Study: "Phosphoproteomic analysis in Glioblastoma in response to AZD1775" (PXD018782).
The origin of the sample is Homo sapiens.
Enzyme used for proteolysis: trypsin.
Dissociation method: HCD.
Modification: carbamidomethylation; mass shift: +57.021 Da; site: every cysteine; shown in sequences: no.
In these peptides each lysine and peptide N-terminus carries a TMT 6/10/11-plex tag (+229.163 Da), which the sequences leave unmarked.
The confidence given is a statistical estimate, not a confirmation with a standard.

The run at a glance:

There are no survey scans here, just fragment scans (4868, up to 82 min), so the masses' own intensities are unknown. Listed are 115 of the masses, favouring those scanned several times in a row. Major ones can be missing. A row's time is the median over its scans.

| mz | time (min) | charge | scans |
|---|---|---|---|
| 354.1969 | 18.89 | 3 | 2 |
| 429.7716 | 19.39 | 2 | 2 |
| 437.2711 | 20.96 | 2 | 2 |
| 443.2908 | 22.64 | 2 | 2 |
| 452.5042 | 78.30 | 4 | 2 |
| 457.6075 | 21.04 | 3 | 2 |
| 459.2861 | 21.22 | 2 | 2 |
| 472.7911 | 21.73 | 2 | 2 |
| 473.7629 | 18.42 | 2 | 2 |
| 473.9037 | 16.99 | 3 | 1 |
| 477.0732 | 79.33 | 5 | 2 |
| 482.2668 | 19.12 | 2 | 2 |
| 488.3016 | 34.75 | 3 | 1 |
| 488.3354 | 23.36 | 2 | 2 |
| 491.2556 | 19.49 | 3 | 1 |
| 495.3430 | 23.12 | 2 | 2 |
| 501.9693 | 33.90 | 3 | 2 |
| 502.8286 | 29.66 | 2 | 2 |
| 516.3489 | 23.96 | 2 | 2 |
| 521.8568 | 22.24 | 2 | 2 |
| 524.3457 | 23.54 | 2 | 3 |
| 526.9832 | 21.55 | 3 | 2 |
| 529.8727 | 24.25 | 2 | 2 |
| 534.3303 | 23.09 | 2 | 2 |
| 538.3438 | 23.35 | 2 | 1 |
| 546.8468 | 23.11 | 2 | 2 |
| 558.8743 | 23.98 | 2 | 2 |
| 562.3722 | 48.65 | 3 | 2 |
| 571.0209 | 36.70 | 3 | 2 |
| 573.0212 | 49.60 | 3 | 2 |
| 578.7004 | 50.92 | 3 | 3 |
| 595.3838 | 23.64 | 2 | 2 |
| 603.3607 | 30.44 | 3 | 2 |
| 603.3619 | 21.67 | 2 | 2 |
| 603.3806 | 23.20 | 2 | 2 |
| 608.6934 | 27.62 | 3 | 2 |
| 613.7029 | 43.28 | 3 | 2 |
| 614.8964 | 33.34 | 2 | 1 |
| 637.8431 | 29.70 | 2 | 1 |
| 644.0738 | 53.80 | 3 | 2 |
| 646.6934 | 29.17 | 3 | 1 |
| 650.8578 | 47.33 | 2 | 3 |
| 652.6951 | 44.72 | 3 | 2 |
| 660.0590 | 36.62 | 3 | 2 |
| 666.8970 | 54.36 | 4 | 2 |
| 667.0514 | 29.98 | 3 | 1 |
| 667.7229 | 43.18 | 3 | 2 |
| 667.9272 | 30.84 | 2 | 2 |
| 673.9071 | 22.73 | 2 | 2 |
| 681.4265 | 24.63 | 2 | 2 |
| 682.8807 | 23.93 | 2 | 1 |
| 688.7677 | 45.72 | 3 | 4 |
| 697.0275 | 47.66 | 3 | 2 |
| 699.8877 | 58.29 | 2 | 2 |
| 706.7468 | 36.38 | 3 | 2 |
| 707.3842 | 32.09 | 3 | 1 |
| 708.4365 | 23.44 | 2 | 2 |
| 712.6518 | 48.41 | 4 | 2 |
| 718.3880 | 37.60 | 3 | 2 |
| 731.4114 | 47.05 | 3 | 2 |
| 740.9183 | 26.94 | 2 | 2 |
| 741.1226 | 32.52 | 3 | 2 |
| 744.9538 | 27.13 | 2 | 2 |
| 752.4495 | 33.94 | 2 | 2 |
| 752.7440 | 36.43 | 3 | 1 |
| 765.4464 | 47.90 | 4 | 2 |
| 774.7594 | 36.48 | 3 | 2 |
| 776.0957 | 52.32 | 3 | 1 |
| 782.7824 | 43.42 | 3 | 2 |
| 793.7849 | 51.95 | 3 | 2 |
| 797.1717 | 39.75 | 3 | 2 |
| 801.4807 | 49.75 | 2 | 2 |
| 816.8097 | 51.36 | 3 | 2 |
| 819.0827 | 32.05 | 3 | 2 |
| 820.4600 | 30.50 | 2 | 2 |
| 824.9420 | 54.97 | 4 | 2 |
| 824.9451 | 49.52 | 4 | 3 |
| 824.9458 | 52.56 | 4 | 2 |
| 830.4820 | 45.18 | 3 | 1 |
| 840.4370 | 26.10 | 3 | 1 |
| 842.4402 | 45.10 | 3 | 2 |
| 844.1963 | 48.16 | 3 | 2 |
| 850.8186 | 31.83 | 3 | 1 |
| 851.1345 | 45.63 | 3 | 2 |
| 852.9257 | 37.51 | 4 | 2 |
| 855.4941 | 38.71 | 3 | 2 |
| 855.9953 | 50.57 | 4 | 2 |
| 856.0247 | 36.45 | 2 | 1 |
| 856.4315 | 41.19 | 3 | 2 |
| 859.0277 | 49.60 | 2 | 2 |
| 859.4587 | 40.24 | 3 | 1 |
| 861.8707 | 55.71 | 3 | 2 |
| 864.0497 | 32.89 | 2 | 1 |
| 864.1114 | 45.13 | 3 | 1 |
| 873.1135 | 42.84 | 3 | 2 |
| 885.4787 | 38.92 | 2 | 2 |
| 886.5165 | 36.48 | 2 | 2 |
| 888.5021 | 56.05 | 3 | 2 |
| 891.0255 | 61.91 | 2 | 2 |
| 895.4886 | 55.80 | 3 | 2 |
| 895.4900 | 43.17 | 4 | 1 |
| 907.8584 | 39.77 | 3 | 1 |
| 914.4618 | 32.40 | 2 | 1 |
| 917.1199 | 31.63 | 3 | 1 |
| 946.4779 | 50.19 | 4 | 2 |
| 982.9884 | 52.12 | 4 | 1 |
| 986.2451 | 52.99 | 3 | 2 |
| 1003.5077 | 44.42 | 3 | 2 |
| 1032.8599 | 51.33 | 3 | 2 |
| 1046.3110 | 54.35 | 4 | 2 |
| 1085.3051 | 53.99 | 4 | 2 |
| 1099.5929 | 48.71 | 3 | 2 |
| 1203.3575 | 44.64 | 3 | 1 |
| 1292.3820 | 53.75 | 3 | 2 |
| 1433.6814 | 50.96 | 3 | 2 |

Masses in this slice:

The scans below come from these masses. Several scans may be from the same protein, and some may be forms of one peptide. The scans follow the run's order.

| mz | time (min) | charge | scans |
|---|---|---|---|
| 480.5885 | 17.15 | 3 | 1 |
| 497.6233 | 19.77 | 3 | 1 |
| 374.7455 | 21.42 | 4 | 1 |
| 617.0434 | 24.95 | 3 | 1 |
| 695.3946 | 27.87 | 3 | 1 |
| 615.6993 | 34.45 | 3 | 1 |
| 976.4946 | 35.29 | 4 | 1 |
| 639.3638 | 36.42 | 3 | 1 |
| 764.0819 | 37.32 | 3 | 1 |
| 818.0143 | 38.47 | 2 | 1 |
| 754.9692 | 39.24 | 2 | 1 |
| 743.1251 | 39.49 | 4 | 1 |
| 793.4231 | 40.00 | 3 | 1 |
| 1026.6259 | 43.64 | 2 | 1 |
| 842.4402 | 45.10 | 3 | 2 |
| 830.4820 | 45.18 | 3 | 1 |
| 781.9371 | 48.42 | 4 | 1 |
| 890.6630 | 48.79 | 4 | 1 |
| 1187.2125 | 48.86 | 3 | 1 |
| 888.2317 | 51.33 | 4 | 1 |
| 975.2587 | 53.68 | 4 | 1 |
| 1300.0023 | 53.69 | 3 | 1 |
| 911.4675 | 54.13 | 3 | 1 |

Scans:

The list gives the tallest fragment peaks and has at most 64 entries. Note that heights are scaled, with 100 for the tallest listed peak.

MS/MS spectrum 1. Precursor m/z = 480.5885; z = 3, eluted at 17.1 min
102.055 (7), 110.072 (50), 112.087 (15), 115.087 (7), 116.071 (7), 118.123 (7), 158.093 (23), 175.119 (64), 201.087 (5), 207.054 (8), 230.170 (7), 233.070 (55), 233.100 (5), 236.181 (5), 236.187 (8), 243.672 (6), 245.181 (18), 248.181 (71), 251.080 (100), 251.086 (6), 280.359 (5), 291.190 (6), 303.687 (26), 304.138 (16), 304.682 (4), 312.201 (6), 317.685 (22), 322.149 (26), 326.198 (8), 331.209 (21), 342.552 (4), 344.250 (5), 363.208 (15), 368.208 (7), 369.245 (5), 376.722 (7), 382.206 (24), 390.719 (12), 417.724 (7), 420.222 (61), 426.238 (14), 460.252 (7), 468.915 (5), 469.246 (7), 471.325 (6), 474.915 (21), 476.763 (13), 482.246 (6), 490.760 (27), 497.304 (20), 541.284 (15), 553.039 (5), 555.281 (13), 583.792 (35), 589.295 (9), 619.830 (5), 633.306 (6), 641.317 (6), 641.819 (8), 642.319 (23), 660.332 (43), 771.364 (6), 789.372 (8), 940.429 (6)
Ions assigned: 102.055 [imm E] | 110.072 [imm H] | 112.087 [imm R-NH3] | 158.093 [y1-NH3] | 175.119 [y1] | 201.087 [internal-EA] | 230.170 [whole tag] | 317.685 [b3-NH3++] | 326.198 [b3++] | 331.209 [y3] | 382.206 [b4-NH3++] | 390.719 [b4++] | 417.724 [b5-NH3++] | 426.238 [b5++] | 460.252 [y4] | 474.915 [p-NH3+++] | 482.246 [b6-NH3++] | 490.760 [b6++] | 497.304 [b2-NH3] | 555.281 [b7++] | 583.792 [b8++] | 589.295 [y5] | 642.319 [y6-H2O] | 660.332 [y6] | 771.364 [y7-H2O] | 789.372 [y7]
Putative peptide: RQHEAEEGVR
Match confidence: 90%
Source protein: Plectin (PLEC, Q15149)

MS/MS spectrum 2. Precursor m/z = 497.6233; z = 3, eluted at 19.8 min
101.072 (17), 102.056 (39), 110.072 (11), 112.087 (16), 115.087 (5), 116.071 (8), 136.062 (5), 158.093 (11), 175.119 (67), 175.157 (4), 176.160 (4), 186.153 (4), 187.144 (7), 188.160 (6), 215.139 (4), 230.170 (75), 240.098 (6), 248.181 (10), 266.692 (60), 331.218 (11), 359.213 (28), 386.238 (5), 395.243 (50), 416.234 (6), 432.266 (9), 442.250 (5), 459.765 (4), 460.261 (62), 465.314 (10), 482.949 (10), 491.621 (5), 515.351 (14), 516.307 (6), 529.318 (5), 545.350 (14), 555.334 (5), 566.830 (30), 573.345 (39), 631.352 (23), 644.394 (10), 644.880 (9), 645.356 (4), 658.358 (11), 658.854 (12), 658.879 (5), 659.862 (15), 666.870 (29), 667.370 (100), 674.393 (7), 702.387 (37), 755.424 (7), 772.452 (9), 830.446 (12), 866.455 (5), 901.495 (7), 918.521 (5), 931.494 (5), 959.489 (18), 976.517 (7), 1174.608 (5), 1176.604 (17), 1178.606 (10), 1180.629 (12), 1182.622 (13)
Ions assigned: 101.072 [imm Q] | 102.056 [imm E] | 112.087 [imm R-NH3] | 158.093 [y1-NH3] | 175.119 [y1] | 187.144 [internal-TI-CO] | 215.139 [internal-TI] | 230.170 [whole tag] | 266.692 [y2++] | 359.213 [b1] | 386.238 [y4-H2O++] | 395.243 [y4++] | 432.266 [a2] | 442.250 [b2-H2O] | 459.765 [y5++] | 460.261 [b2] | 491.621 [p-H2O+++] | 515.351 [y2-NH3] | 516.307 [y6++] | 545.350 [a3] | 555.334 [b3-H2O] | 566.830 [y7++] | 573.345 [b3] | 644.394 [y3-NH3] | 658.879 [b7++] | 674.393 [a4] | 702.387 [b4] | 772.452 [y4-NH3] | 830.446 [b5] | 901.495 [y5-NH3] | 918.521 [y5] | 931.494 [a6] | 959.489 [b6]
Putative peptide: ETIEQEKR
Match confidence: 99%
Source protein: Thymosin beta-10 (TMSB10, P63313)

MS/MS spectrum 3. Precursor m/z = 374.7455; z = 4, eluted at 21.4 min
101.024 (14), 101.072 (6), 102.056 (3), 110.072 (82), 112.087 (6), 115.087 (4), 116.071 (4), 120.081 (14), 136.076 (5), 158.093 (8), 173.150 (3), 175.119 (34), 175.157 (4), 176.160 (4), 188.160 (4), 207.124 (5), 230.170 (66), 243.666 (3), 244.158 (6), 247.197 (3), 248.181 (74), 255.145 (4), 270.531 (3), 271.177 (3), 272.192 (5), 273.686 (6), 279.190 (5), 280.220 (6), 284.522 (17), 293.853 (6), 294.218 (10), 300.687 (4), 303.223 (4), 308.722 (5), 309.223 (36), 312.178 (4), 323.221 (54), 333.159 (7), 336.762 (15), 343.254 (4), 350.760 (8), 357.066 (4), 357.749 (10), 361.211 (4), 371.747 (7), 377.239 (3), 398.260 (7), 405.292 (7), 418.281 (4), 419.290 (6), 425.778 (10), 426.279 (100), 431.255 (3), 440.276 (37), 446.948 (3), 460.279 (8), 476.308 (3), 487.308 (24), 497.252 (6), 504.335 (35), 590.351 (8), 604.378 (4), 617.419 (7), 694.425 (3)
Ions assigned: no assignments
Putative peptide: none found

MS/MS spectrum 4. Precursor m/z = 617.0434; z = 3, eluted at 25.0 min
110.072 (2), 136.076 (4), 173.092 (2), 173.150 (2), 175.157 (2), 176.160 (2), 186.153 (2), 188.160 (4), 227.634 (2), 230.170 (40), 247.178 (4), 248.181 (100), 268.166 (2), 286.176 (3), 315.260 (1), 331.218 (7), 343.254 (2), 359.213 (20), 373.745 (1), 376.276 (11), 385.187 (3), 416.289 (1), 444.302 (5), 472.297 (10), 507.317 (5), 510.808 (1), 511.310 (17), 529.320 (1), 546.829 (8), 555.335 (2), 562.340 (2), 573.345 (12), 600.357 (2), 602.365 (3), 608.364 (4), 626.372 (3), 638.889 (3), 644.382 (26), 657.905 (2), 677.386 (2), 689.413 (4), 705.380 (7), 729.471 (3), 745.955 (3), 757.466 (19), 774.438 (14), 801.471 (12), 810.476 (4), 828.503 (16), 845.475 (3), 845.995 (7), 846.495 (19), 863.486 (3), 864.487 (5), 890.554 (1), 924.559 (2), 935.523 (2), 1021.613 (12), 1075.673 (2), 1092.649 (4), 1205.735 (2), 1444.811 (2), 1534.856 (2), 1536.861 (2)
Ions assigned: 230.170 [whole tag] | 268.166 [internal-TAL-H2O] | 286.176 [internal-TAL] | 315.260 [a1] | 343.254 [b1] | 376.276 [y1] | 444.302 [a2] | 472.297 [b2] | 555.335 [b3-H2O] | 573.345 [b3] | 626.372 [b4-H2O] | 644.382 [b4] | 689.413 [y10++] | 729.471 [a5] | 757.466 [b5]
Putative peptide: LETALLPT(ph)VLIK
Match confidence: 90%
Source protein: A disintegrin and metalloproteinase with thrombospondin motifs 20 (ADAMTS20, P59510)

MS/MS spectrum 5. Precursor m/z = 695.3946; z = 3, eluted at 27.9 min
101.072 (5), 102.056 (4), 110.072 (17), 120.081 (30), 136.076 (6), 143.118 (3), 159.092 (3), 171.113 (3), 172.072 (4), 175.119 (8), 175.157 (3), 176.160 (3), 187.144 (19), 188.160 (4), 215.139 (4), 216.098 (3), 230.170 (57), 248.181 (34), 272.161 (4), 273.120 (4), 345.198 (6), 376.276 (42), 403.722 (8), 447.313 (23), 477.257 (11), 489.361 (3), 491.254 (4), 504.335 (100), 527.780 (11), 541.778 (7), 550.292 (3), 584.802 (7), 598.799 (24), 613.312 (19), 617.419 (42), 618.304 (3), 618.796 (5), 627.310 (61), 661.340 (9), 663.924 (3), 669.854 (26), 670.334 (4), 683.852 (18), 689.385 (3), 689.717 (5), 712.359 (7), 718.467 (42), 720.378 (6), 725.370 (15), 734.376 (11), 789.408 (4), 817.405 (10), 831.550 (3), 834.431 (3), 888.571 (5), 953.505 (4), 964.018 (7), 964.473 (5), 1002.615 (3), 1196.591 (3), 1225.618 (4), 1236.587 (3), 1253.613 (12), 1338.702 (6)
Ions assigned: 102.056 [imm E] | 120.081 [imm F] | 143.118 [internal-GL-CO] | 171.113 [internal-GL] | 172.072 [internal-NG] | 187.144 [internal-LT-CO] | 215.139 [internal-LT] | 216.098 [internal-TN] | 230.170 [whole tag] | 272.161 [internal-GLT] | 273.120 [internal-TNG] | 345.198 [b1] | 376.276 [y1] | 447.313 [y2] | 491.254 [b6++] | 504.335 [y3] | 541.778 [b7++] | 598.799 [b8++] | 613.312 [b3-NH3] | 617.419 [y4] | 618.304 [b9-H2O++] | 618.796 [b9-NH3++] | 627.310 [b9++] | 670.334 [b4-NH3] | 683.852 [b10++] | 689.385 [p-H2O+++] | 689.717 [p-NH3+++] | 718.467 [y5] | 725.370 [b11-H2O++] | 734.376 [b11++] | 817.405 [b5-NH3] | 831.550 [y6] | 834.431 [b5] | 888.571 [y7] | 964.473 [b6-NH3] | 1002.615 [y8] | 1196.591 [b8] | 1225.618 [a9] | 1236.587 [b9-NH3] | 1253.613 [b9]
Putative peptide: DREGFFTNGLTLGAK
Match confidence: 99%
Source protein: Profilin-2 (PFN2, P35080)

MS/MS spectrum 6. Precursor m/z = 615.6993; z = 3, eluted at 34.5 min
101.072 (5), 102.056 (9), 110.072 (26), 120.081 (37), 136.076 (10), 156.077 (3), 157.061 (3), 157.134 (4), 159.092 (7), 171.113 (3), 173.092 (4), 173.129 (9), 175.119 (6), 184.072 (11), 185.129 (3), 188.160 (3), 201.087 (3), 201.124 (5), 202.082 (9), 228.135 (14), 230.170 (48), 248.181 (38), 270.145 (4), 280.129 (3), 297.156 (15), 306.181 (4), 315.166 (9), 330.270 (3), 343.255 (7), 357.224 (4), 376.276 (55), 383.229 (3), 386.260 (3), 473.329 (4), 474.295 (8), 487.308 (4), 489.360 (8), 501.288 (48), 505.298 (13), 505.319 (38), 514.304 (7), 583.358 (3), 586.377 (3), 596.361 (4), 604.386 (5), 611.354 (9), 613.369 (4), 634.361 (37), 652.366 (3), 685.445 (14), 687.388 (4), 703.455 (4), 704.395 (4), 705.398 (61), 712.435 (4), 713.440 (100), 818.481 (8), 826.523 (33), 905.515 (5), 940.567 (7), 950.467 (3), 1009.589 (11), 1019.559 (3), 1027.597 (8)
Ions assigned: 102.056 [imm E] | 157.134 [internal-LA-CO] | 173.092 [internal-AE-CO] | 173.129 [internal-SL-CO] | 184.072 [internal-NS-H2O] | 185.129 [internal-LA] | 201.087 [internal-AE] | 201.124 [internal-SL] | 202.082 [internal-NS] | 228.135 [internal-LN] | 230.170 [whole tag] | 297.156 [internal-LNS-H2O] | 315.166 [internal-LNS] | 376.276 [y1] | 386.260 [b2] | 487.308 [y2-H2O] | 501.288 [b3] | 505.319 [y2] | 596.361 [b4-H2O] | 634.361 [y3] | 685.445 [a5] | 687.388 [y4-H2O] | 705.398 [y4] | 713.440 [b5] | 818.481 [y5] | 826.523 [b6] | 905.515 [y6] | 940.567 [b7] | 1009.589 [b8-H2O] | 1019.559 [y7] | 1027.597 [b8]
Putative peptide: GVDLVLNSLAEEK
Match confidence: 99%
Source protein: Fatty acid synthase (FASN, P49327)

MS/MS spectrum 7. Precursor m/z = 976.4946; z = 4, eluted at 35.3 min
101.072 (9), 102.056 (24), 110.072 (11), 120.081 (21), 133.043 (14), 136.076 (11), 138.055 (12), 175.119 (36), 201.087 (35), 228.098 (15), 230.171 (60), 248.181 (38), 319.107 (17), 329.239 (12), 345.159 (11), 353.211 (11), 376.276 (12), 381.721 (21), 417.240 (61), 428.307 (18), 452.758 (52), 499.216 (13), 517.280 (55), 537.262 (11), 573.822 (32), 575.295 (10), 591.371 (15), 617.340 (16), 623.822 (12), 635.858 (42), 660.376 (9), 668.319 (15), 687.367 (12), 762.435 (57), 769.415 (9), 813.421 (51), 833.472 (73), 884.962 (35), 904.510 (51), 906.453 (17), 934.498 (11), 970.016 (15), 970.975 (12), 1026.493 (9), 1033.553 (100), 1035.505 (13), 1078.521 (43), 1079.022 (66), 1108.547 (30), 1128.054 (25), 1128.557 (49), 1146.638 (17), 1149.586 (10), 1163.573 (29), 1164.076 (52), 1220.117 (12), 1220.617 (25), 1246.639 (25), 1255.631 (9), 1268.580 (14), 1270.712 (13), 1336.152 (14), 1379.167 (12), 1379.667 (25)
Ions assigned: 101.072 [imm Q] | 102.056 [imm E] | 133.043 [imm C(cam)] | 136.076 [imm Y] | 175.119 [y1] | 201.087 [internal-AE] | 230.171 [whole tag] | 319.107 [internal-SCA] | 329.239 [b1] | 345.159 [internal-CAL] | 428.307 [b2] | 591.371 [b3] | 668.319 [y5] | 762.435 [b6] | 813.421 [y11++] | 833.472 [b7] | 904.510 [b8] | 906.453 [y13++] | 970.975 [y14++] | 1026.493 [y15-NH3++] | 1033.553 [b9] | 1078.521 [y16++] | 1079.022 [y16++ 13C] | 1108.547 [y9] | 1128.054 [y17++] | 1128.557 [y17++ 13C] | 1146.638 [b10] | 1163.573 [y18++] | 1164.076 [y18++ 13C] | 1220.117 [y19++] | 1220.617 [y19++ 13C] | 1246.639 [y20-H2O++] | 1255.631 [y20++] | 1268.580 [y10] | 1379.167 [y22++] | 1379.667 [y22++ 13C]
Putative peptide: VVYGGGAAEISCALAVSQEADKCPTLEQYAMR
Match confidence: 99%
Source protein: T-complex protein 1 subunit epsilon (CCT5, P48643)

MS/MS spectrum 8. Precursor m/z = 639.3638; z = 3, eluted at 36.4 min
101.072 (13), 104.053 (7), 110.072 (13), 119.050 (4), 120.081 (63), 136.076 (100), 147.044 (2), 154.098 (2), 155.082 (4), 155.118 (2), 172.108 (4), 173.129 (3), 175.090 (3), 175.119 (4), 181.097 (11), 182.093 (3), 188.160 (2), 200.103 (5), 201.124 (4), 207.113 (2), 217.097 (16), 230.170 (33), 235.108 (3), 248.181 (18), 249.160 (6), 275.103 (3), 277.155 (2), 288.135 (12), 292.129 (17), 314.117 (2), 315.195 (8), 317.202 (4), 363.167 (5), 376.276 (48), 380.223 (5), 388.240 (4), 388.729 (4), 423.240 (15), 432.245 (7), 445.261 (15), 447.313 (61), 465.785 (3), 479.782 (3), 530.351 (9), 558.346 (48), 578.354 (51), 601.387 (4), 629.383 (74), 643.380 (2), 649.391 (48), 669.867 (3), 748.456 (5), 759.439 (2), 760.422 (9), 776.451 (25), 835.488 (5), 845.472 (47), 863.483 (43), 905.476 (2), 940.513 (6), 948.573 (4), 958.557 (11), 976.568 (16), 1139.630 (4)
Ions assigned: 101.072 [imm Q] | 104.053 [imm M] | 120.081 [imm F] | 136.076 [imm Y] | 172.108 [internal-QA-CO] | 173.129 [internal-SL-CO] | 200.103 [internal-QA] | 201.124 [internal-SL] | 207.113 [internal-FS-CO] | 217.097 [internal-FS-H2O] | 230.170 [whole tag] | 235.108 [internal-FS] | 249.160 [internal-LY-CO] | 277.155 [internal-LY] | 292.129 [internal-YQ] | 317.202 [b1] | 363.167 [internal-YQA] | 376.276 [y1] | 388.240 [b2] | 445.261 [b3] | 447.313 [y2] | 530.351 [a4] | 558.346 [b4] | 578.354 [y3] | 601.387 [a5] | 629.383 [b5] | 649.391 [y4] | 748.456 [a6] | 760.422 [y5-NH3] | 776.451 [b6] | 835.488 [a7] | 845.472 [b7-H2O] | 863.483 [b7] | 940.513 [y6] | 948.573 [a8] | 958.557 [b8-H2O] | 976.568 [b8] | 1139.630 [b9]
Putative peptide: SAGLAFSLYQAMAK
Match confidence: 99%
Source protein: Serpin H1 (SERPINH1, P50454)

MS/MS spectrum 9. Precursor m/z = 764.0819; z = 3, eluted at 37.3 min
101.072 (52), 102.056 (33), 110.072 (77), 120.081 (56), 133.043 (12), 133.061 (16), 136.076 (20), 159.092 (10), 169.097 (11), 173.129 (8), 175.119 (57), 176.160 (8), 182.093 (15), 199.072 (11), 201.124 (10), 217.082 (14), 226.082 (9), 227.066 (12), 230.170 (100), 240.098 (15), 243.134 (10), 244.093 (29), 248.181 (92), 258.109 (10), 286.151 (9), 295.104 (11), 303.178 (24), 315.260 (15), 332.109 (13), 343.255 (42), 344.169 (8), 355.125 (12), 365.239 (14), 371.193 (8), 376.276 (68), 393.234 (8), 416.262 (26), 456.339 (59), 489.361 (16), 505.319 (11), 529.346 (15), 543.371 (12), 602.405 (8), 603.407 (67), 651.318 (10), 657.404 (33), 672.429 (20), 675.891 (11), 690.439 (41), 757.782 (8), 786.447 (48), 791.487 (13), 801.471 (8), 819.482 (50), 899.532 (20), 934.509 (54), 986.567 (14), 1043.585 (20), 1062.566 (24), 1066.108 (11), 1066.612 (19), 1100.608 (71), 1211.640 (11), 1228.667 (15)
Ions assigned: 101.072 [imm Q] | 102.056 [imm E] | 120.081 [imm F] | 173.129 [internal-SL-CO] | 175.119 [y1] | 199.072 [internal-SE-H2O] | 201.124 [internal-SL] | 217.082 [internal-SE] | 230.170 [whole tag] | 240.098 [internal-EQ-H2O] | 243.134 [internal-LE] | 244.093 [internal-DQ] | 258.109 [internal-EQ] | 286.151 [y2-NH3] | 303.178 [y2] | 315.260 [a1] | 332.109 [internal-SED] | 343.255 [b1] | 371.193 [internal-LEQ] | 416.262 [y3] | 456.339 [b2] | 529.346 [y4] | 603.407 [b3] | 657.404 [y5] | 672.429 [b4-H2O] | 690.439 [b4] | 786.447 [y6] | 791.487 [a5] | 801.471 [b5-H2O] | 819.482 [b5] | 899.532 [y7] | 934.509 [b6] | 986.567 [y8] | 1043.585 [y9] | 1062.566 [b7] | 1100.608 [y10] | 1211.640 [y11-NH3] | 1228.667 [y11]
Putative peptide: LLFSEDQQGGSLEQLLQR
Match confidence: 99%
Source protein: SUN domain-containing protein 1 (SUN1, O94901)

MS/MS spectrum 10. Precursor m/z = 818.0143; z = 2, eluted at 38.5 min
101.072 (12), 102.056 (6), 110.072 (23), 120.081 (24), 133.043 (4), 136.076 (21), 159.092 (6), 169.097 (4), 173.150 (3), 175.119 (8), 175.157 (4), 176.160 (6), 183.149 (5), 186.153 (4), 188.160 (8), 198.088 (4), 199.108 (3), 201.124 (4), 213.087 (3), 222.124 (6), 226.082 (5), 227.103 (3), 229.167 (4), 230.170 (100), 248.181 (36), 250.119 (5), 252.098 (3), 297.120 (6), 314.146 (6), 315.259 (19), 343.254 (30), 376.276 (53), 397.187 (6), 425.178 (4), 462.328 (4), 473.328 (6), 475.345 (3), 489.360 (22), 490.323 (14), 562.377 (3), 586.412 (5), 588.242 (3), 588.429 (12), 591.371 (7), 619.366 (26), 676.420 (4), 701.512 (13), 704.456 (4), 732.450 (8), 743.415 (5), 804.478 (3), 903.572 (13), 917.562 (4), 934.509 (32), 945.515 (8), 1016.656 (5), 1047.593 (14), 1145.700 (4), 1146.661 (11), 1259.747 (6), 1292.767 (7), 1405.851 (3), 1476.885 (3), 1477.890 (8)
Ions assigned: 102.056 [imm E] | 120.081 [imm F] | 201.124 [internal-IS] | 230.170 [whole tag] | 315.259 [a1] | 343.254 [b1] | 376.276 [y1] | 462.328 [a2] | 489.360 [y2] | 490.323 [b2] | 588.429 [y3] | 591.371 [a3] | 619.366 [b3] | 701.512 [y4] | 704.456 [a4] | 732.450 [b4] | 903.572 [y6] | 934.509 [b6] | 1016.656 [y7] | 1047.593 [b7] | 1145.700 [y8] | 1146.661 [b8] | 1259.747 [b9] | 1292.767 [y9]
Putative peptide: LFEISDIVIK
Match confidence: 99%
Source protein: Phenylalanine--tRNA ligase beta subunit (FARSB, Q9NSD9)

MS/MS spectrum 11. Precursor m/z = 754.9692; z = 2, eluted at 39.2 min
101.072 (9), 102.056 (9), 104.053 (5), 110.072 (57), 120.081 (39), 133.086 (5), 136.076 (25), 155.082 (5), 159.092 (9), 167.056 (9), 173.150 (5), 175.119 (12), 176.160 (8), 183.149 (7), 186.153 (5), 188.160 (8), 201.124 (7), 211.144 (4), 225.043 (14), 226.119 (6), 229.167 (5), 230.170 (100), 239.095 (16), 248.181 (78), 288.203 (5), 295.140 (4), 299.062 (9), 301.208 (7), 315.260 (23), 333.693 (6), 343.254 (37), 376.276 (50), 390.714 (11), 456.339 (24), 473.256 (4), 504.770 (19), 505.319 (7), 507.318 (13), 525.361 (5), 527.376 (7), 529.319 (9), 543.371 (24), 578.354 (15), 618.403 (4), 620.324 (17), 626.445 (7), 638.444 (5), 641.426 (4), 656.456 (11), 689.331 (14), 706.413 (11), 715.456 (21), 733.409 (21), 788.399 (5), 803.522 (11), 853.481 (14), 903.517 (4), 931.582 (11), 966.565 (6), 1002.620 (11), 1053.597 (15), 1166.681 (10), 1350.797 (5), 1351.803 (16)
Ions assigned: 101.072 [imm Q] | 104.053 [imm M] | 120.081 [imm F] | 230.170 [whole tag] | 315.260 [a1] | 343.254 [b1] | 376.276 [y1] | 456.339 [b2] | 507.318 [y2] | 525.361 [b3-H2O] | 543.371 [b3] | 578.354 [y3] | 638.444 [b4-H2O] | 656.456 [b4] | 706.413 [y4] | 803.522 [b5] | 853.481 [y5] | 931.582 [b6] | 966.565 [y6] | 1002.620 [b7] | 1053.597 [y7] | 1166.681 [y8]
Putative peptide: LISLFQAMK
Match confidence: 99%
Source protein: Plectin (PLEC, Q15149)

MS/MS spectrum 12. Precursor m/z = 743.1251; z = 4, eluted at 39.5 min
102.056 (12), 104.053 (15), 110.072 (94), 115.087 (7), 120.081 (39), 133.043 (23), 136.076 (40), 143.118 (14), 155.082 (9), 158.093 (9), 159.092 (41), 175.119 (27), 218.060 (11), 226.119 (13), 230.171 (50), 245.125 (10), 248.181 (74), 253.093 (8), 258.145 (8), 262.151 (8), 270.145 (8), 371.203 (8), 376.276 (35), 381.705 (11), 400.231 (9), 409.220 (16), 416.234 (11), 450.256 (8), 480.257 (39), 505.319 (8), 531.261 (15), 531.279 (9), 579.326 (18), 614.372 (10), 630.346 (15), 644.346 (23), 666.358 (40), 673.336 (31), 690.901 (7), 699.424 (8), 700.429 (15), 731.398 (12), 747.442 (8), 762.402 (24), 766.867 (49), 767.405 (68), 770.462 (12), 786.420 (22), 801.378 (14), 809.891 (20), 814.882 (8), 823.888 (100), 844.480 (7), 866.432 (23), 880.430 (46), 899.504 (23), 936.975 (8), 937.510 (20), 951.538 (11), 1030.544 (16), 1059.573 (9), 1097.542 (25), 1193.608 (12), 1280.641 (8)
Ions assigned: 102.056 [imm E] | 104.053 [imm M] | 110.072 [imm H] | 120.081 [imm F] | 133.043 [imm C(cam)] | 136.076 [imm Y] | 158.093 [y1-NH3] | 175.119 [y1] | 218.060 [internal-CG] | 230.171 [whole tag] | 245.125 [y2-NH3] | 253.093 [internal-HD] | 258.145 [internal-SVA] | 262.151 [y2] | 409.220 [y3] | 416.234 [b2] | 480.257 [y4] | 579.326 [y5] | 666.358 [y6] | 673.336 [b4] | 766.867 [b11++] | 767.405 [y7] | 786.420 [b5] | 814.882 [b12-H2O++] | 823.888 [b12++] | 880.430 [b13++] | 899.504 [b6] | 936.975 [b14++] | 937.510 [y9] | 1030.544 [b7] | 1097.542 [y10] | 1193.608 [b8] | 1280.641 [b9]
Putative peptide: ADQELLMYSHDNIICGITSVAFSR
Match confidence: 99%
Source protein: Guanine nucleotide-binding protein G(I)/G(S)/G(T) subunit beta-2 (GNB2, P62879)

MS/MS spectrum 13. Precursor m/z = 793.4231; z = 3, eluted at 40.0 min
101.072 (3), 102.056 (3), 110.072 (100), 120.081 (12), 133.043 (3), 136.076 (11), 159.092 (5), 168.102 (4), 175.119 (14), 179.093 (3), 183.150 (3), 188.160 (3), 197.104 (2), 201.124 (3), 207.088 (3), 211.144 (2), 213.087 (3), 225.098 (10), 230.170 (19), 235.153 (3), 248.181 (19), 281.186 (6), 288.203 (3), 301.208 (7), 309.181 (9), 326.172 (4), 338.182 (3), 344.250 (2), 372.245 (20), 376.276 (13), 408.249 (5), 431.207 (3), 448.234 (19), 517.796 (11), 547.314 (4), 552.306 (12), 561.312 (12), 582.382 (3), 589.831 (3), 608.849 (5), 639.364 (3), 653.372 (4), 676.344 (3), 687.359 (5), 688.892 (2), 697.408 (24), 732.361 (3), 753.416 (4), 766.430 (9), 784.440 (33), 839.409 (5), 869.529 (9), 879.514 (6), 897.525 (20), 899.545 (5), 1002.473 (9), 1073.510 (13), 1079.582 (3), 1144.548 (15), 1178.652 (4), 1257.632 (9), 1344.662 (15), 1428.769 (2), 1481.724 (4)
Ions assigned: 110.072 [imm H] | 133.043 [imm C(cam)] | 136.076 [imm Y] | 175.119 [y1] | 183.150 [internal-PL-CO] | 197.104 [internal-HS-CO] | 201.124 [internal-SI] | 207.088 [internal-HS-H2O] | 211.144 [internal-PL] | 225.098 [internal-HS] | 230.170 [whole tag] | 288.203 [y2] | 301.208 [b1] | 326.172 [internal-PLD] | 338.182 [internal-SIH] | 344.250 [a2] | 372.245 [b2] | 431.207 [y3-NH3] | 448.234 [y3] | 517.796 [b8++] | 552.306 [b9-H2O++] | 561.312 [b9++] | 582.382 [b4] | 608.849 [b10-H2O++] | 653.372 [b11++] | 676.344 [y5] | 688.892 [b12++] | 697.408 [b5] | 732.361 [y12-H2O++] | 766.430 [b6-H2O] | 784.440 [b6] | 839.409 [y6] | 869.529 [a7] | 879.514 [b7-H2O] | 897.525 [b7] | 1002.473 [y7] | 1073.510 [y8] | 1144.548 [y9] | 1257.632 [y10] | 1344.662 [y11] | 1481.724 [y12]
Putative peptide: AAPLDSIHSLAAYYIDCIR
Match confidence: 99%
Source protein: Fatty acid synthase (FASN, P49327)

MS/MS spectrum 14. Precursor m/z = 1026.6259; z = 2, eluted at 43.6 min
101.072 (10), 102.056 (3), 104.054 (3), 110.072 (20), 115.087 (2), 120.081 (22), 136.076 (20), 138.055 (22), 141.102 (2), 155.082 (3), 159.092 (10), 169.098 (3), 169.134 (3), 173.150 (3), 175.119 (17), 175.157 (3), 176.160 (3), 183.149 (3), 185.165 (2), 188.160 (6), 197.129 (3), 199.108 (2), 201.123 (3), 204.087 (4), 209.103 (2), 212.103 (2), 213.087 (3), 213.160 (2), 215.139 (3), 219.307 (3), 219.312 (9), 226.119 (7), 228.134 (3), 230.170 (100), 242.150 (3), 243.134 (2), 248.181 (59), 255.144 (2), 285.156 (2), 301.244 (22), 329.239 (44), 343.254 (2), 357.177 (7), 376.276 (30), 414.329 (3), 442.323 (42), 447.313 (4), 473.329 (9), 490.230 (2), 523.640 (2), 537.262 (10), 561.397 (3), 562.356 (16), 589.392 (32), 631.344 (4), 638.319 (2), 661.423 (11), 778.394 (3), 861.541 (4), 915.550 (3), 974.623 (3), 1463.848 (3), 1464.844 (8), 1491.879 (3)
Ions assigned: 120.081 [imm F] | 136.076 [imm Y] | 141.102 [internal-PA-CO] | 159.092 [imm W] | 169.098 [internal-PA] | 185.165 [internal-IV-CO] | 201.123 [internal-LS] | 213.160 [internal-IV] | 230.170 [whole tag] | 301.244 [a1] | 329.239 [b1] | 376.276 [y1] | 414.329 [a2] | 442.323 [b2] | 490.230 [internal-PATGY] | 561.397 [a3] | 562.356 [y2] | 589.392 [b3] | 661.423 [y3] | 861.541 [y5] | 915.550 [b7] | 974.623 [y6] | 1463.848 [y11]
Putative peptide: VLFPATGYLSIVWK
Match confidence: 99%
Source protein: Fatty acid synthase (FASN, P49327)

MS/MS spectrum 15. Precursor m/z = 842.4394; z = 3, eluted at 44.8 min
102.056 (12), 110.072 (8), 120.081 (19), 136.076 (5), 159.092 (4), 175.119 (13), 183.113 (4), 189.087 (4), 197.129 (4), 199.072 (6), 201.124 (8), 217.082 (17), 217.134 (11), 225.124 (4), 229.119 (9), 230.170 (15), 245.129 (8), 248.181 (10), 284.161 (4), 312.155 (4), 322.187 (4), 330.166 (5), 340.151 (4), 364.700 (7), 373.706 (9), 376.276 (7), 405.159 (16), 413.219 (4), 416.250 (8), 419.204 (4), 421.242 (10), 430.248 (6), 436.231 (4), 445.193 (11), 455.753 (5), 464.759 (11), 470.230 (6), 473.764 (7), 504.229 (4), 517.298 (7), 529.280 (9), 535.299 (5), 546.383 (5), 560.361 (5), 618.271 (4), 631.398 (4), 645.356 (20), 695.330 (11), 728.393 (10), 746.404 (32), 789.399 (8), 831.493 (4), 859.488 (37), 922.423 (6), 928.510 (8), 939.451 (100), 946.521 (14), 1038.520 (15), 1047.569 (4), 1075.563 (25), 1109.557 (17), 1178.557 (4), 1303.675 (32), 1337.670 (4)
Ions assigned: 102.056 [imm E] | 120.081 [imm F] | 159.092 [imm W] | 175.119 [y1] | 183.113 [internal-LS-H2O] | 189.087 [internal-SE-CO] | 197.129 [internal-VP] | 199.072 [internal-SE-H2O] | 201.124 [internal-LS] | 217.082 [internal-SE] | 217.134 [internal-PF-CO] | 229.119 [internal-LD] | 230.170 [whole tag] | 245.129 [internal-PF] | 312.155 [internal-LSE-H2O] | 322.187 [y2] | 330.166 [internal-LSE] | 405.159 [internal-PFC] | 416.250 [b1] | 419.204 [y3-NH3] | 436.231 [y3] | 445.193 [internal-SELD] | 470.230 [y7++] | 504.229 [internal-VPFC] | 517.298 [b2] | 535.299 [y4] | 618.271 [internal-PFCVN] | 645.356 [b3] | 695.330 [y5] | 728.393 [b4-H2O] | 746.404 [b4] | 831.493 [a5] | 859.488 [b5] | 922.423 [y7-NH3] | 928.510 [b6-H2O] | 939.451 [y7] | 946.521 [b6] | 1038.520 [y8] | 1047.569 [a7] | 1075.563 [b7] | 1109.557 [y9] | 1303.675 [b9] | 1337.670 [y11]
Putative peptide: WTQTLSELDLAVPFCVNFR
Match confidence: 99%
Source protein: Nuclear migration protein nudC (NUDC, Q9Y266)

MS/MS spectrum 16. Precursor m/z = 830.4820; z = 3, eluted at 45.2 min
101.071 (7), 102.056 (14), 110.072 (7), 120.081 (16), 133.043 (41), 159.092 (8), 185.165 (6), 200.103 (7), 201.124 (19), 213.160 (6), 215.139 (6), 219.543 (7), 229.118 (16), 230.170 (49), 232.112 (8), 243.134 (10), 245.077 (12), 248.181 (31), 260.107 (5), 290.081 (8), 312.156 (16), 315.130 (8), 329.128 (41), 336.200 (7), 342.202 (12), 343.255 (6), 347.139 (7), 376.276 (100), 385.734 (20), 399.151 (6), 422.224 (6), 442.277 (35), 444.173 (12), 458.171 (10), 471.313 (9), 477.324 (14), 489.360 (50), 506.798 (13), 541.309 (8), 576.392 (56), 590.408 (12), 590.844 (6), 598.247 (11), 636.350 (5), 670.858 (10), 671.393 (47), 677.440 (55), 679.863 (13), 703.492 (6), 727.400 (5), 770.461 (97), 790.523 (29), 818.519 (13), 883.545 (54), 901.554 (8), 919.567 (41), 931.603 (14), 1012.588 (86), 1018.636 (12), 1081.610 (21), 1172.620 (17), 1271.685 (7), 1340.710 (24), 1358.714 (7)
Ions assigned: 101.071 [imm Q] | 102.056 [imm E] | 133.043 [imm C(cam)] | 185.165 [internal-VL-CO] | 200.103 [internal-QA] | 201.124 [internal-SL] | 213.160 [internal-VL] | 215.139 [internal-LT] | 229.118 [internal-EV] | 230.170 [whole tag] | 232.112 [internal-CV-CO] | 243.134 [internal-LE] | 260.107 [internal-CV] | 290.081 [internal-EC] | 329.128 [internal-CVS-H2O] | 342.202 [internal-EVL] | 343.255 [b1] | 347.139 [internal-CVS] | 376.276 [y1] | 471.313 [b2] | 489.360 [y2] | 576.392 [y3] | 671.393 [b4] | 677.440 [y4] | 770.461 [b5] | 790.523 [y5] | 883.545 [b6] | 901.554 [y6-H2O] | 919.567 [y6] | 1012.588 [b7] | 1018.636 [y7] | 1172.620 [b8] | 1271.685 [b9] | 1340.710 [b10-H2O] | 1358.714 [b10]
Putative peptide: LQAEVLECVSLVELTSLK
Match confidence: 99%
Source protein: Adenine phosphoribosyltransferase (APRT, P07741)

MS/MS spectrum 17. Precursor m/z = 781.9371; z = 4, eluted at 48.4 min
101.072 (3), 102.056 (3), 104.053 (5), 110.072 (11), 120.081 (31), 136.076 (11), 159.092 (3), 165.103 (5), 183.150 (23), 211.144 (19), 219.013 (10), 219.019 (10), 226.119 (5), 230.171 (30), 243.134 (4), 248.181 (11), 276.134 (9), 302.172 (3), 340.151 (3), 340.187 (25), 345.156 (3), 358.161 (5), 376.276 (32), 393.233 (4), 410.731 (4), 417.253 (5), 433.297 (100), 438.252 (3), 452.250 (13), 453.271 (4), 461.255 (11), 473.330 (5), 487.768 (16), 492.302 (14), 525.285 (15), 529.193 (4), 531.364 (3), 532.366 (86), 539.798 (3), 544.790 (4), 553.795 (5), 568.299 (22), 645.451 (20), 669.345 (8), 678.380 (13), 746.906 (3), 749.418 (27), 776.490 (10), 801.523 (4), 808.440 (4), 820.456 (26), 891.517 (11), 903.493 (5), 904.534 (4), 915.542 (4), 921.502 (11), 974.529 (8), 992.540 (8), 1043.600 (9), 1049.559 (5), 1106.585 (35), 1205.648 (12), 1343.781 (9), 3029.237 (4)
Ions assigned: 101.072 [imm Q] | 102.056 [imm E] | 104.053 [imm M] | 120.081 [imm F] | 136.076 [imm Y] | 159.092 [imm W] | 183.150 [internal-PI-CO] | 211.144 [internal-PI] | 230.171 [whole tag] | 243.134 [internal-IE] | 276.134 [internal-FQ] | 302.172 [internal-SIT] | 340.151 [internal-EID-H2O] | 340.187 [internal-PIE] | 358.161 [internal-EID] | 376.276 [y1] | 393.233 [b1] | 433.297 [y2] | 453.271 [internal-PIEI] | 492.302 [b2] | 532.366 [y3] | 568.299 [internal-PIEID] | 645.451 [y4] | 678.380 [b3] | 749.418 [b4] | 776.490 [y5] | 820.456 [b5] | 891.517 [y6] | 903.493 [b6-H2O] | 921.502 [b6] | 974.529 [b7-H2O] | 992.540 [b7] | 1049.559 [b8] | 1106.585 [b9] | 1205.648 [b10] | 1343.781 [y10]
Putative peptide: YVWAATAGGVFQSITPIEIDMIVGK
Match confidence: 99%
Source protein: Profilin-2 (PFN2, P35080)

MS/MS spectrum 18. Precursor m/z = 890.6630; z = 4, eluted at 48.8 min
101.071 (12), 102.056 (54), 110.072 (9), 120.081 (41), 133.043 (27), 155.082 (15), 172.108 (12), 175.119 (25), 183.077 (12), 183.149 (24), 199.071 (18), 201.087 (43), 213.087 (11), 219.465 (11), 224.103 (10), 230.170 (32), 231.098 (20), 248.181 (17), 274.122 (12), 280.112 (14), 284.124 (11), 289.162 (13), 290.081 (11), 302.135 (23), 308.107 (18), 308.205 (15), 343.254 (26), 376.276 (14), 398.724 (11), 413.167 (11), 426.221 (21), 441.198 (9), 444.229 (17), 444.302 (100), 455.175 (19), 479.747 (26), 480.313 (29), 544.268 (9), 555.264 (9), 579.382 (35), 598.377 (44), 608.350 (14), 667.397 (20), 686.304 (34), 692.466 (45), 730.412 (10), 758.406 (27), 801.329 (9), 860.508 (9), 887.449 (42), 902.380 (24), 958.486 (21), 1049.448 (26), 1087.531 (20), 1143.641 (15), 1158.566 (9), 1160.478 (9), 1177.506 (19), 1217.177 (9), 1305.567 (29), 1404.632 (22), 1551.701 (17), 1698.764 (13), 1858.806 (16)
Ions assigned: 101.071 [imm Q] | 102.056 [imm E] | 110.072 [imm H] | 120.081 [imm F] | 133.043 [imm C(cam)] | 155.082 [internal-PG] | 175.119 [y1] | 183.077 [internal-EA-H2O] | 201.087 [internal-EA] | 213.087 [internal-ET-H2O] | 230.170 [whole tag] | 231.098 [internal-ET] | 274.122 [internal-IC] | 280.112 [internal-CF-CO] | 284.124 [internal-AET-H2O] | 289.162 [y2] | 290.081 [internal-CE] | 302.135 [internal-AET] | 308.107 [internal-CF] | 343.254 [b1] | 426.221 [y3] | 444.302 [b2] | 455.175 [internal-CFF] | 555.264 [y4] | 598.377 [b4] | 686.304 [y5] | 730.412 [a5] | 758.406 [b5] | 801.329 [y6] | 887.449 [b6] | 902.380 [y7] | 958.486 [b7] | 1049.448 [y8] | 1087.531 [b8] | 1158.566 [b9] | 1160.478 [y9-NH3] | 1177.506 [y9] | 1305.567 [y10] | 1404.632 [y11] | 1551.701 [y12] | 1698.764 [y13] | 1858.806 [y14]
Putative peptide: LTPGCEAEAETEAICFFVQQFTDMEHNR
Match confidence: 99%
Source protein: Fatty acid synthase (FASN, P49327)

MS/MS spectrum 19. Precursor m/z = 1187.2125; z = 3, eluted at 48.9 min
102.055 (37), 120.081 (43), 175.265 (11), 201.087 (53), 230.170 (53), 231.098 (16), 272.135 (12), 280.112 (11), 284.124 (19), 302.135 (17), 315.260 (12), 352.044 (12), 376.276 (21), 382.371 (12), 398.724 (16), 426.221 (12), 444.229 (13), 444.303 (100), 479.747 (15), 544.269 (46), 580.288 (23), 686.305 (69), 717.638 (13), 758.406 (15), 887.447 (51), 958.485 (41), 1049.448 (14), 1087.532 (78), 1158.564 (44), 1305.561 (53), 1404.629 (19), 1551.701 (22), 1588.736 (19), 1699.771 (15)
Same neutral mass as scan 18, at another charge and at about the same time. Shared peaks include that scan's b8, b9, y3, y5, y8, y10, y11 and y12.
Ions assigned: 102.055 [imm E] | 120.081 [imm F] | 201.087 [internal-EA] | 230.170 [whole tag] | 231.098 [internal-ET] | 272.135 [y2-NH3] | 284.124 [internal-AET-H2O] | 302.135 [internal-AET] | 315.260 [a1] | 426.221 [y3] | 444.303 [b2] | 686.305 [y5] | 758.406 [b5] | 887.447 [b6] | 958.485 [b7] | 1049.448 [y8] | 1087.532 [b8] | 1158.564 [b9] | 1305.561 [y10] | 1404.629 [y11] | 1551.701 [y12] | 1588.736 [b13]
Putative peptide: LTPGCEAEAETEAICFFVQQFTDMEHNR
Match confidence: 90%
Source protein: Fatty acid synthase (FASN, P49327)

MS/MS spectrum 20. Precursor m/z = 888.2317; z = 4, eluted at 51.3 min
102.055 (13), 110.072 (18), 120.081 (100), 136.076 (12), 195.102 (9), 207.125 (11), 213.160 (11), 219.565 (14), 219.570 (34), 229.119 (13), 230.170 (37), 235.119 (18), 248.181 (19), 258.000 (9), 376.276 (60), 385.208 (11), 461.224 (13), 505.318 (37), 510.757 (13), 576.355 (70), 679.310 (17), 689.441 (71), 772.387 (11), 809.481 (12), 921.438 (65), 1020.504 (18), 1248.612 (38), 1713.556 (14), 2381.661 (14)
Ions assigned: 102.055 [imm E] | 110.072 [imm H] | 120.081 [imm F] | 207.125 [internal-PH-CO] | 213.160 [internal-VL] | 229.119 [internal-EV] | 230.170 [whole tag] | 235.119 [internal-PH] | 376.276 [y1] | 505.318 [y2] | 576.355 [y3] | 679.310 [b4] | 689.441 [y4] | 921.438 [b6] | 1020.504 [b7] | 1248.612 [b9]
Putative peptide: MASCLEVLDLFLNQPHMVLSSFVLAEK
Match confidence: 90%
Source protein: Fatty acid synthase (FASN, P49327)

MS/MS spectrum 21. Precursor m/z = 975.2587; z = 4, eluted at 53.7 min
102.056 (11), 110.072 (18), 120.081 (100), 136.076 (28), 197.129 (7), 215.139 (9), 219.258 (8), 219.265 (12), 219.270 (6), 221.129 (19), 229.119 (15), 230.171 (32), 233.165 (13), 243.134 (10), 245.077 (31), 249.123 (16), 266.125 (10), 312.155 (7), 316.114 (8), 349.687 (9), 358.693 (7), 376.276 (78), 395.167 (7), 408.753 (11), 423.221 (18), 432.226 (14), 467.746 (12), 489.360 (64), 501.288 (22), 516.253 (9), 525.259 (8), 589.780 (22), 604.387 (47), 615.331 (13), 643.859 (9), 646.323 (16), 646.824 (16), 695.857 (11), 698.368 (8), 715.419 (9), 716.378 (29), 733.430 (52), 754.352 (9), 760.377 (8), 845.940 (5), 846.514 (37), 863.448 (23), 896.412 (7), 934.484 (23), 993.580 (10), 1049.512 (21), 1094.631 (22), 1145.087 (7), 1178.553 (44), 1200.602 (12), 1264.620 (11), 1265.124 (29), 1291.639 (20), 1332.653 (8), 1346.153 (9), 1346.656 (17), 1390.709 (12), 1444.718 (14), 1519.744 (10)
Ions assigned: 102.056 [imm E] | 110.072 [imm H] | 120.081 [imm F] | 136.076 [imm Y] | 197.129 [internal-IT-H2O] | 215.139 [internal-IT] | 221.129 [internal-TF-CO] | 229.119 [internal-VE] | 230.171 [whole tag] | 243.134 [internal-EL] | 245.077 [internal-DE] | 249.123 [internal-TF] | 266.125 [internal-HQ] | 316.114 [internal-ADE] | 376.276 [y1] | 395.167 [internal-EHQ] | 489.360 [y2] | 501.288 [b3] | 604.387 [y3] | 615.331 [b4] | 698.368 [b5-H2O] | 715.419 [y4-H2O] | 716.378 [b5] | 733.430 [y4] | 846.514 [y5] | 863.448 [b6] | 934.484 [b7] | 993.580 [y6] | 1049.512 [b8] | 1094.631 [y7] | 1178.553 [b9] | 1264.620 [b21++] | 1265.124 [b21++ 13C] | 1291.639 [b10] | 1346.153 [b22++] | 1346.656 [b22++ 13C] | 1390.709 [b11] | 1444.718 [b24-NH3++] | 1519.744 [b12]
Putative peptide: GVDNTFADELVELSTALEHQEYITFLEDLK
Match confidence: 99%
Source protein: Complement component 1 Q subcomponent-binding protein, mitochondrial (C1QBP, Q07021)

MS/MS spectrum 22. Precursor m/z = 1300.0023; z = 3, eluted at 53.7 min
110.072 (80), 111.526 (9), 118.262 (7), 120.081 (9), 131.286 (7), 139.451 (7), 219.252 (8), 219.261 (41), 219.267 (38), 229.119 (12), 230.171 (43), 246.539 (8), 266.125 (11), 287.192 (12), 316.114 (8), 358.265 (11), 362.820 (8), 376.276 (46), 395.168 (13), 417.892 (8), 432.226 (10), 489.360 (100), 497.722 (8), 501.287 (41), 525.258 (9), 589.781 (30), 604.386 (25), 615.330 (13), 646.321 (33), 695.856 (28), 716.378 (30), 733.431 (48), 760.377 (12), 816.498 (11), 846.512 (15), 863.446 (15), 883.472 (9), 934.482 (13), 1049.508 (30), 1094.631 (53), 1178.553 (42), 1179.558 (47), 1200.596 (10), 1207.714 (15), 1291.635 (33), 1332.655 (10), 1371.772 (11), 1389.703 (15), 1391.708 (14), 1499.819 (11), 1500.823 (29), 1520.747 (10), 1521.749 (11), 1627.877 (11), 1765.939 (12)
Same neutral mass as scan 21, in a different charge state and at about the same time. Recurring here: that scan's b9, b10, y1, y2, y3, y4, y5 and y7.
Ions assigned: 110.072 [imm H] | 120.081 [imm F] | 229.119 [internal-VE] | 230.171 [whole tag] | 266.125 [internal-HQ] | 287.192 [b1] | 316.114 [internal-ADE] | 358.265 [a2] | 376.276 [y1] | 395.168 [internal-EHQ] | 489.360 [y2] | 501.287 [b3] | 604.386 [y3] | 615.330 [b4] | 716.378 [b5] | 733.431 [y4] | 846.512 [y5] | 863.446 [b6] | 934.482 [b7] | 1049.508 [b8] | 1094.631 [y7] | 1178.553 [b9] | 1179.558 [b9 13C] | 1207.714 [y8] | 1291.635 [b10] | 1499.819 [y10] | 1627.877 [y11]
Putative peptide: GVDNTFADELVELSTALEHQEYITFLEDLK
Match confidence: 90%
Source protein: Complement component 1 Q subcomponent-binding protein, mitochondrial (C1QBP, Q07021)

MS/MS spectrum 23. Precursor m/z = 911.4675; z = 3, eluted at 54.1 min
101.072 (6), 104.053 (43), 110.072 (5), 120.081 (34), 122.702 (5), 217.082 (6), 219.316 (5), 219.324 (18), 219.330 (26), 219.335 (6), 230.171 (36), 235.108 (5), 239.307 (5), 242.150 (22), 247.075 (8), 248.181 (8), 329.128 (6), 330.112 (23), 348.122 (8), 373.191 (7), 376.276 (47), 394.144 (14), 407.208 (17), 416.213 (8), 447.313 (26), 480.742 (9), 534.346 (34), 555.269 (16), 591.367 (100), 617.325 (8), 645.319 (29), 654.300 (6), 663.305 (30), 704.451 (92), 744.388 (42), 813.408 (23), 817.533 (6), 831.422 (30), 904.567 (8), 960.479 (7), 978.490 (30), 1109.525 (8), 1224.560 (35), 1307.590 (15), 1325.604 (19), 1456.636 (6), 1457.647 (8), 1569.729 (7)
Ions assigned: 101.072 [imm Q] | 104.053 [imm M] | 120.081 [imm F] | 217.082 [internal-DT] | 230.171 [whole tag] | 235.108 [internal-SF] | 242.150 [internal-LQ] | 247.075 [internal-MD] | 330.112 [internal-MDT-H2O] | 348.122 [internal-MDT] | 373.191 [internal-MLQ] | 376.276 [y1] | 394.144 [internal-FMD] | 447.313 [y2] | 534.346 [y3] | 591.367 [y4] | 617.325 [a3] | 645.319 [b3] | 704.451 [y5] | 744.388 [b4] | 813.408 [b5-H2O] | 817.533 [y6] | 831.422 [b5] | 904.567 [y7] | 960.479 [b6-H2O] | 978.490 [b6] | 1109.525 [b7] | 1224.560 [b8] | 1307.590 [b9-H2O] | 1325.604 [b9] | 1456.636 [b10] | 1457.647 [b10 13C] | 1569.729 [b11]
Putative peptide: DNWVSFMDTMLQMSILGSAK
Match confidence: 99%
Source protein: Fatty acid synthase (FASN, P49327)

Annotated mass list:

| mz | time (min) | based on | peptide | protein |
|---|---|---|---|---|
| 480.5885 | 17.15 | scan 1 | RQHEAEEGVR | PLEC |
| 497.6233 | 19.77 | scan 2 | ETIEQEKR | TMSB10 |
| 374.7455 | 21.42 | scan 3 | unlabelled | - |
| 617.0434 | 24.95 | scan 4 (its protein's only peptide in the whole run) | LETALLPT(ph)VLIK | ADAMTS20 (rests on one peptide) |
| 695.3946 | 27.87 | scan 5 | DREGFFTNGLTLGAK | PFN2 |
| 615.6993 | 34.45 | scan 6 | GVDLVLNSLAEEK | FASN |
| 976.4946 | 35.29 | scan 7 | VVYGGGAAEISCALAVSQEADKCPTLEQYAMR | CCT5 |
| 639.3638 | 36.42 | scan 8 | SAGLAFSLYQAMAK | SERPINH1 |
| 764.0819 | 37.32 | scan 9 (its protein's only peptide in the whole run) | LLFSEDQQGGSLEQLLQR | SUN1 (rests on one peptide) |
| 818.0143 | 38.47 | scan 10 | LFEISDIVIK | FARSB |
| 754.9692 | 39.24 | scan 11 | LISLFQAMK | PLEC |
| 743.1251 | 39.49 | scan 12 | ADQELLMYSHDNIICGITSVAFSR | GNB2 |
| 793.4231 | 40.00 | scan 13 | AAPLDSIHSLAAYYIDCIR | FASN |
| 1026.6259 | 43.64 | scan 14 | VLFPATGYLSIVWK | FASN |
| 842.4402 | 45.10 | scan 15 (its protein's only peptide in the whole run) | WTQTLSELDLAVPFCVNFR | NUDC (rests on one peptide) |
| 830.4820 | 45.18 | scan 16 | LQAEVLECVSLVELTSLK | APRT |
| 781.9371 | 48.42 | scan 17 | YVWAATAGGVFQSITPIEIDMIVGK | PFN2 |
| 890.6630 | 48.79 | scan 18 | LTPGCEAEAETEAICFFVQQFTDMEHNR | FASN |
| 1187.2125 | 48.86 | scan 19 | LTPGCEAEAETEAICFFVQQFTDMEHNR | FASN |
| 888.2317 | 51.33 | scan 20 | MASCLEVLDLFLNQPHMVLSSFVLAEK | FASN |
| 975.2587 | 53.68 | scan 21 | GVDNTFADELVELSTALEHQEYITFLEDLK | C1QBP |
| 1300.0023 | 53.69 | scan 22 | GVDNTFADELVELSTALEHQEYITFLEDLK | C1QBP |
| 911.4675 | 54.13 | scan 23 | DNWVSFMDTMLQMSILGSAK | FASN |

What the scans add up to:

- Scans 1 and 11: 2 peptides of Plectin (PLEC, Q15149). These scans cover residues 2695-2704 and 4159-4167 of its 4684 residues.
- Scans 5 and 17: 2 peptides of Profilin-2 (PFN2, P35080). These scans cover residues 30-69 of its 140 residues.
- Scans 6, 13, 14, 18, 19, 20 and 23: 6 peptides of Fatty acid synthase (FASN, P49327). These scans cover residues 884-897, 1024-1043, 1740-1752, 2088-2114, 2276-2294 and 2355-2382 of its 2511 residues.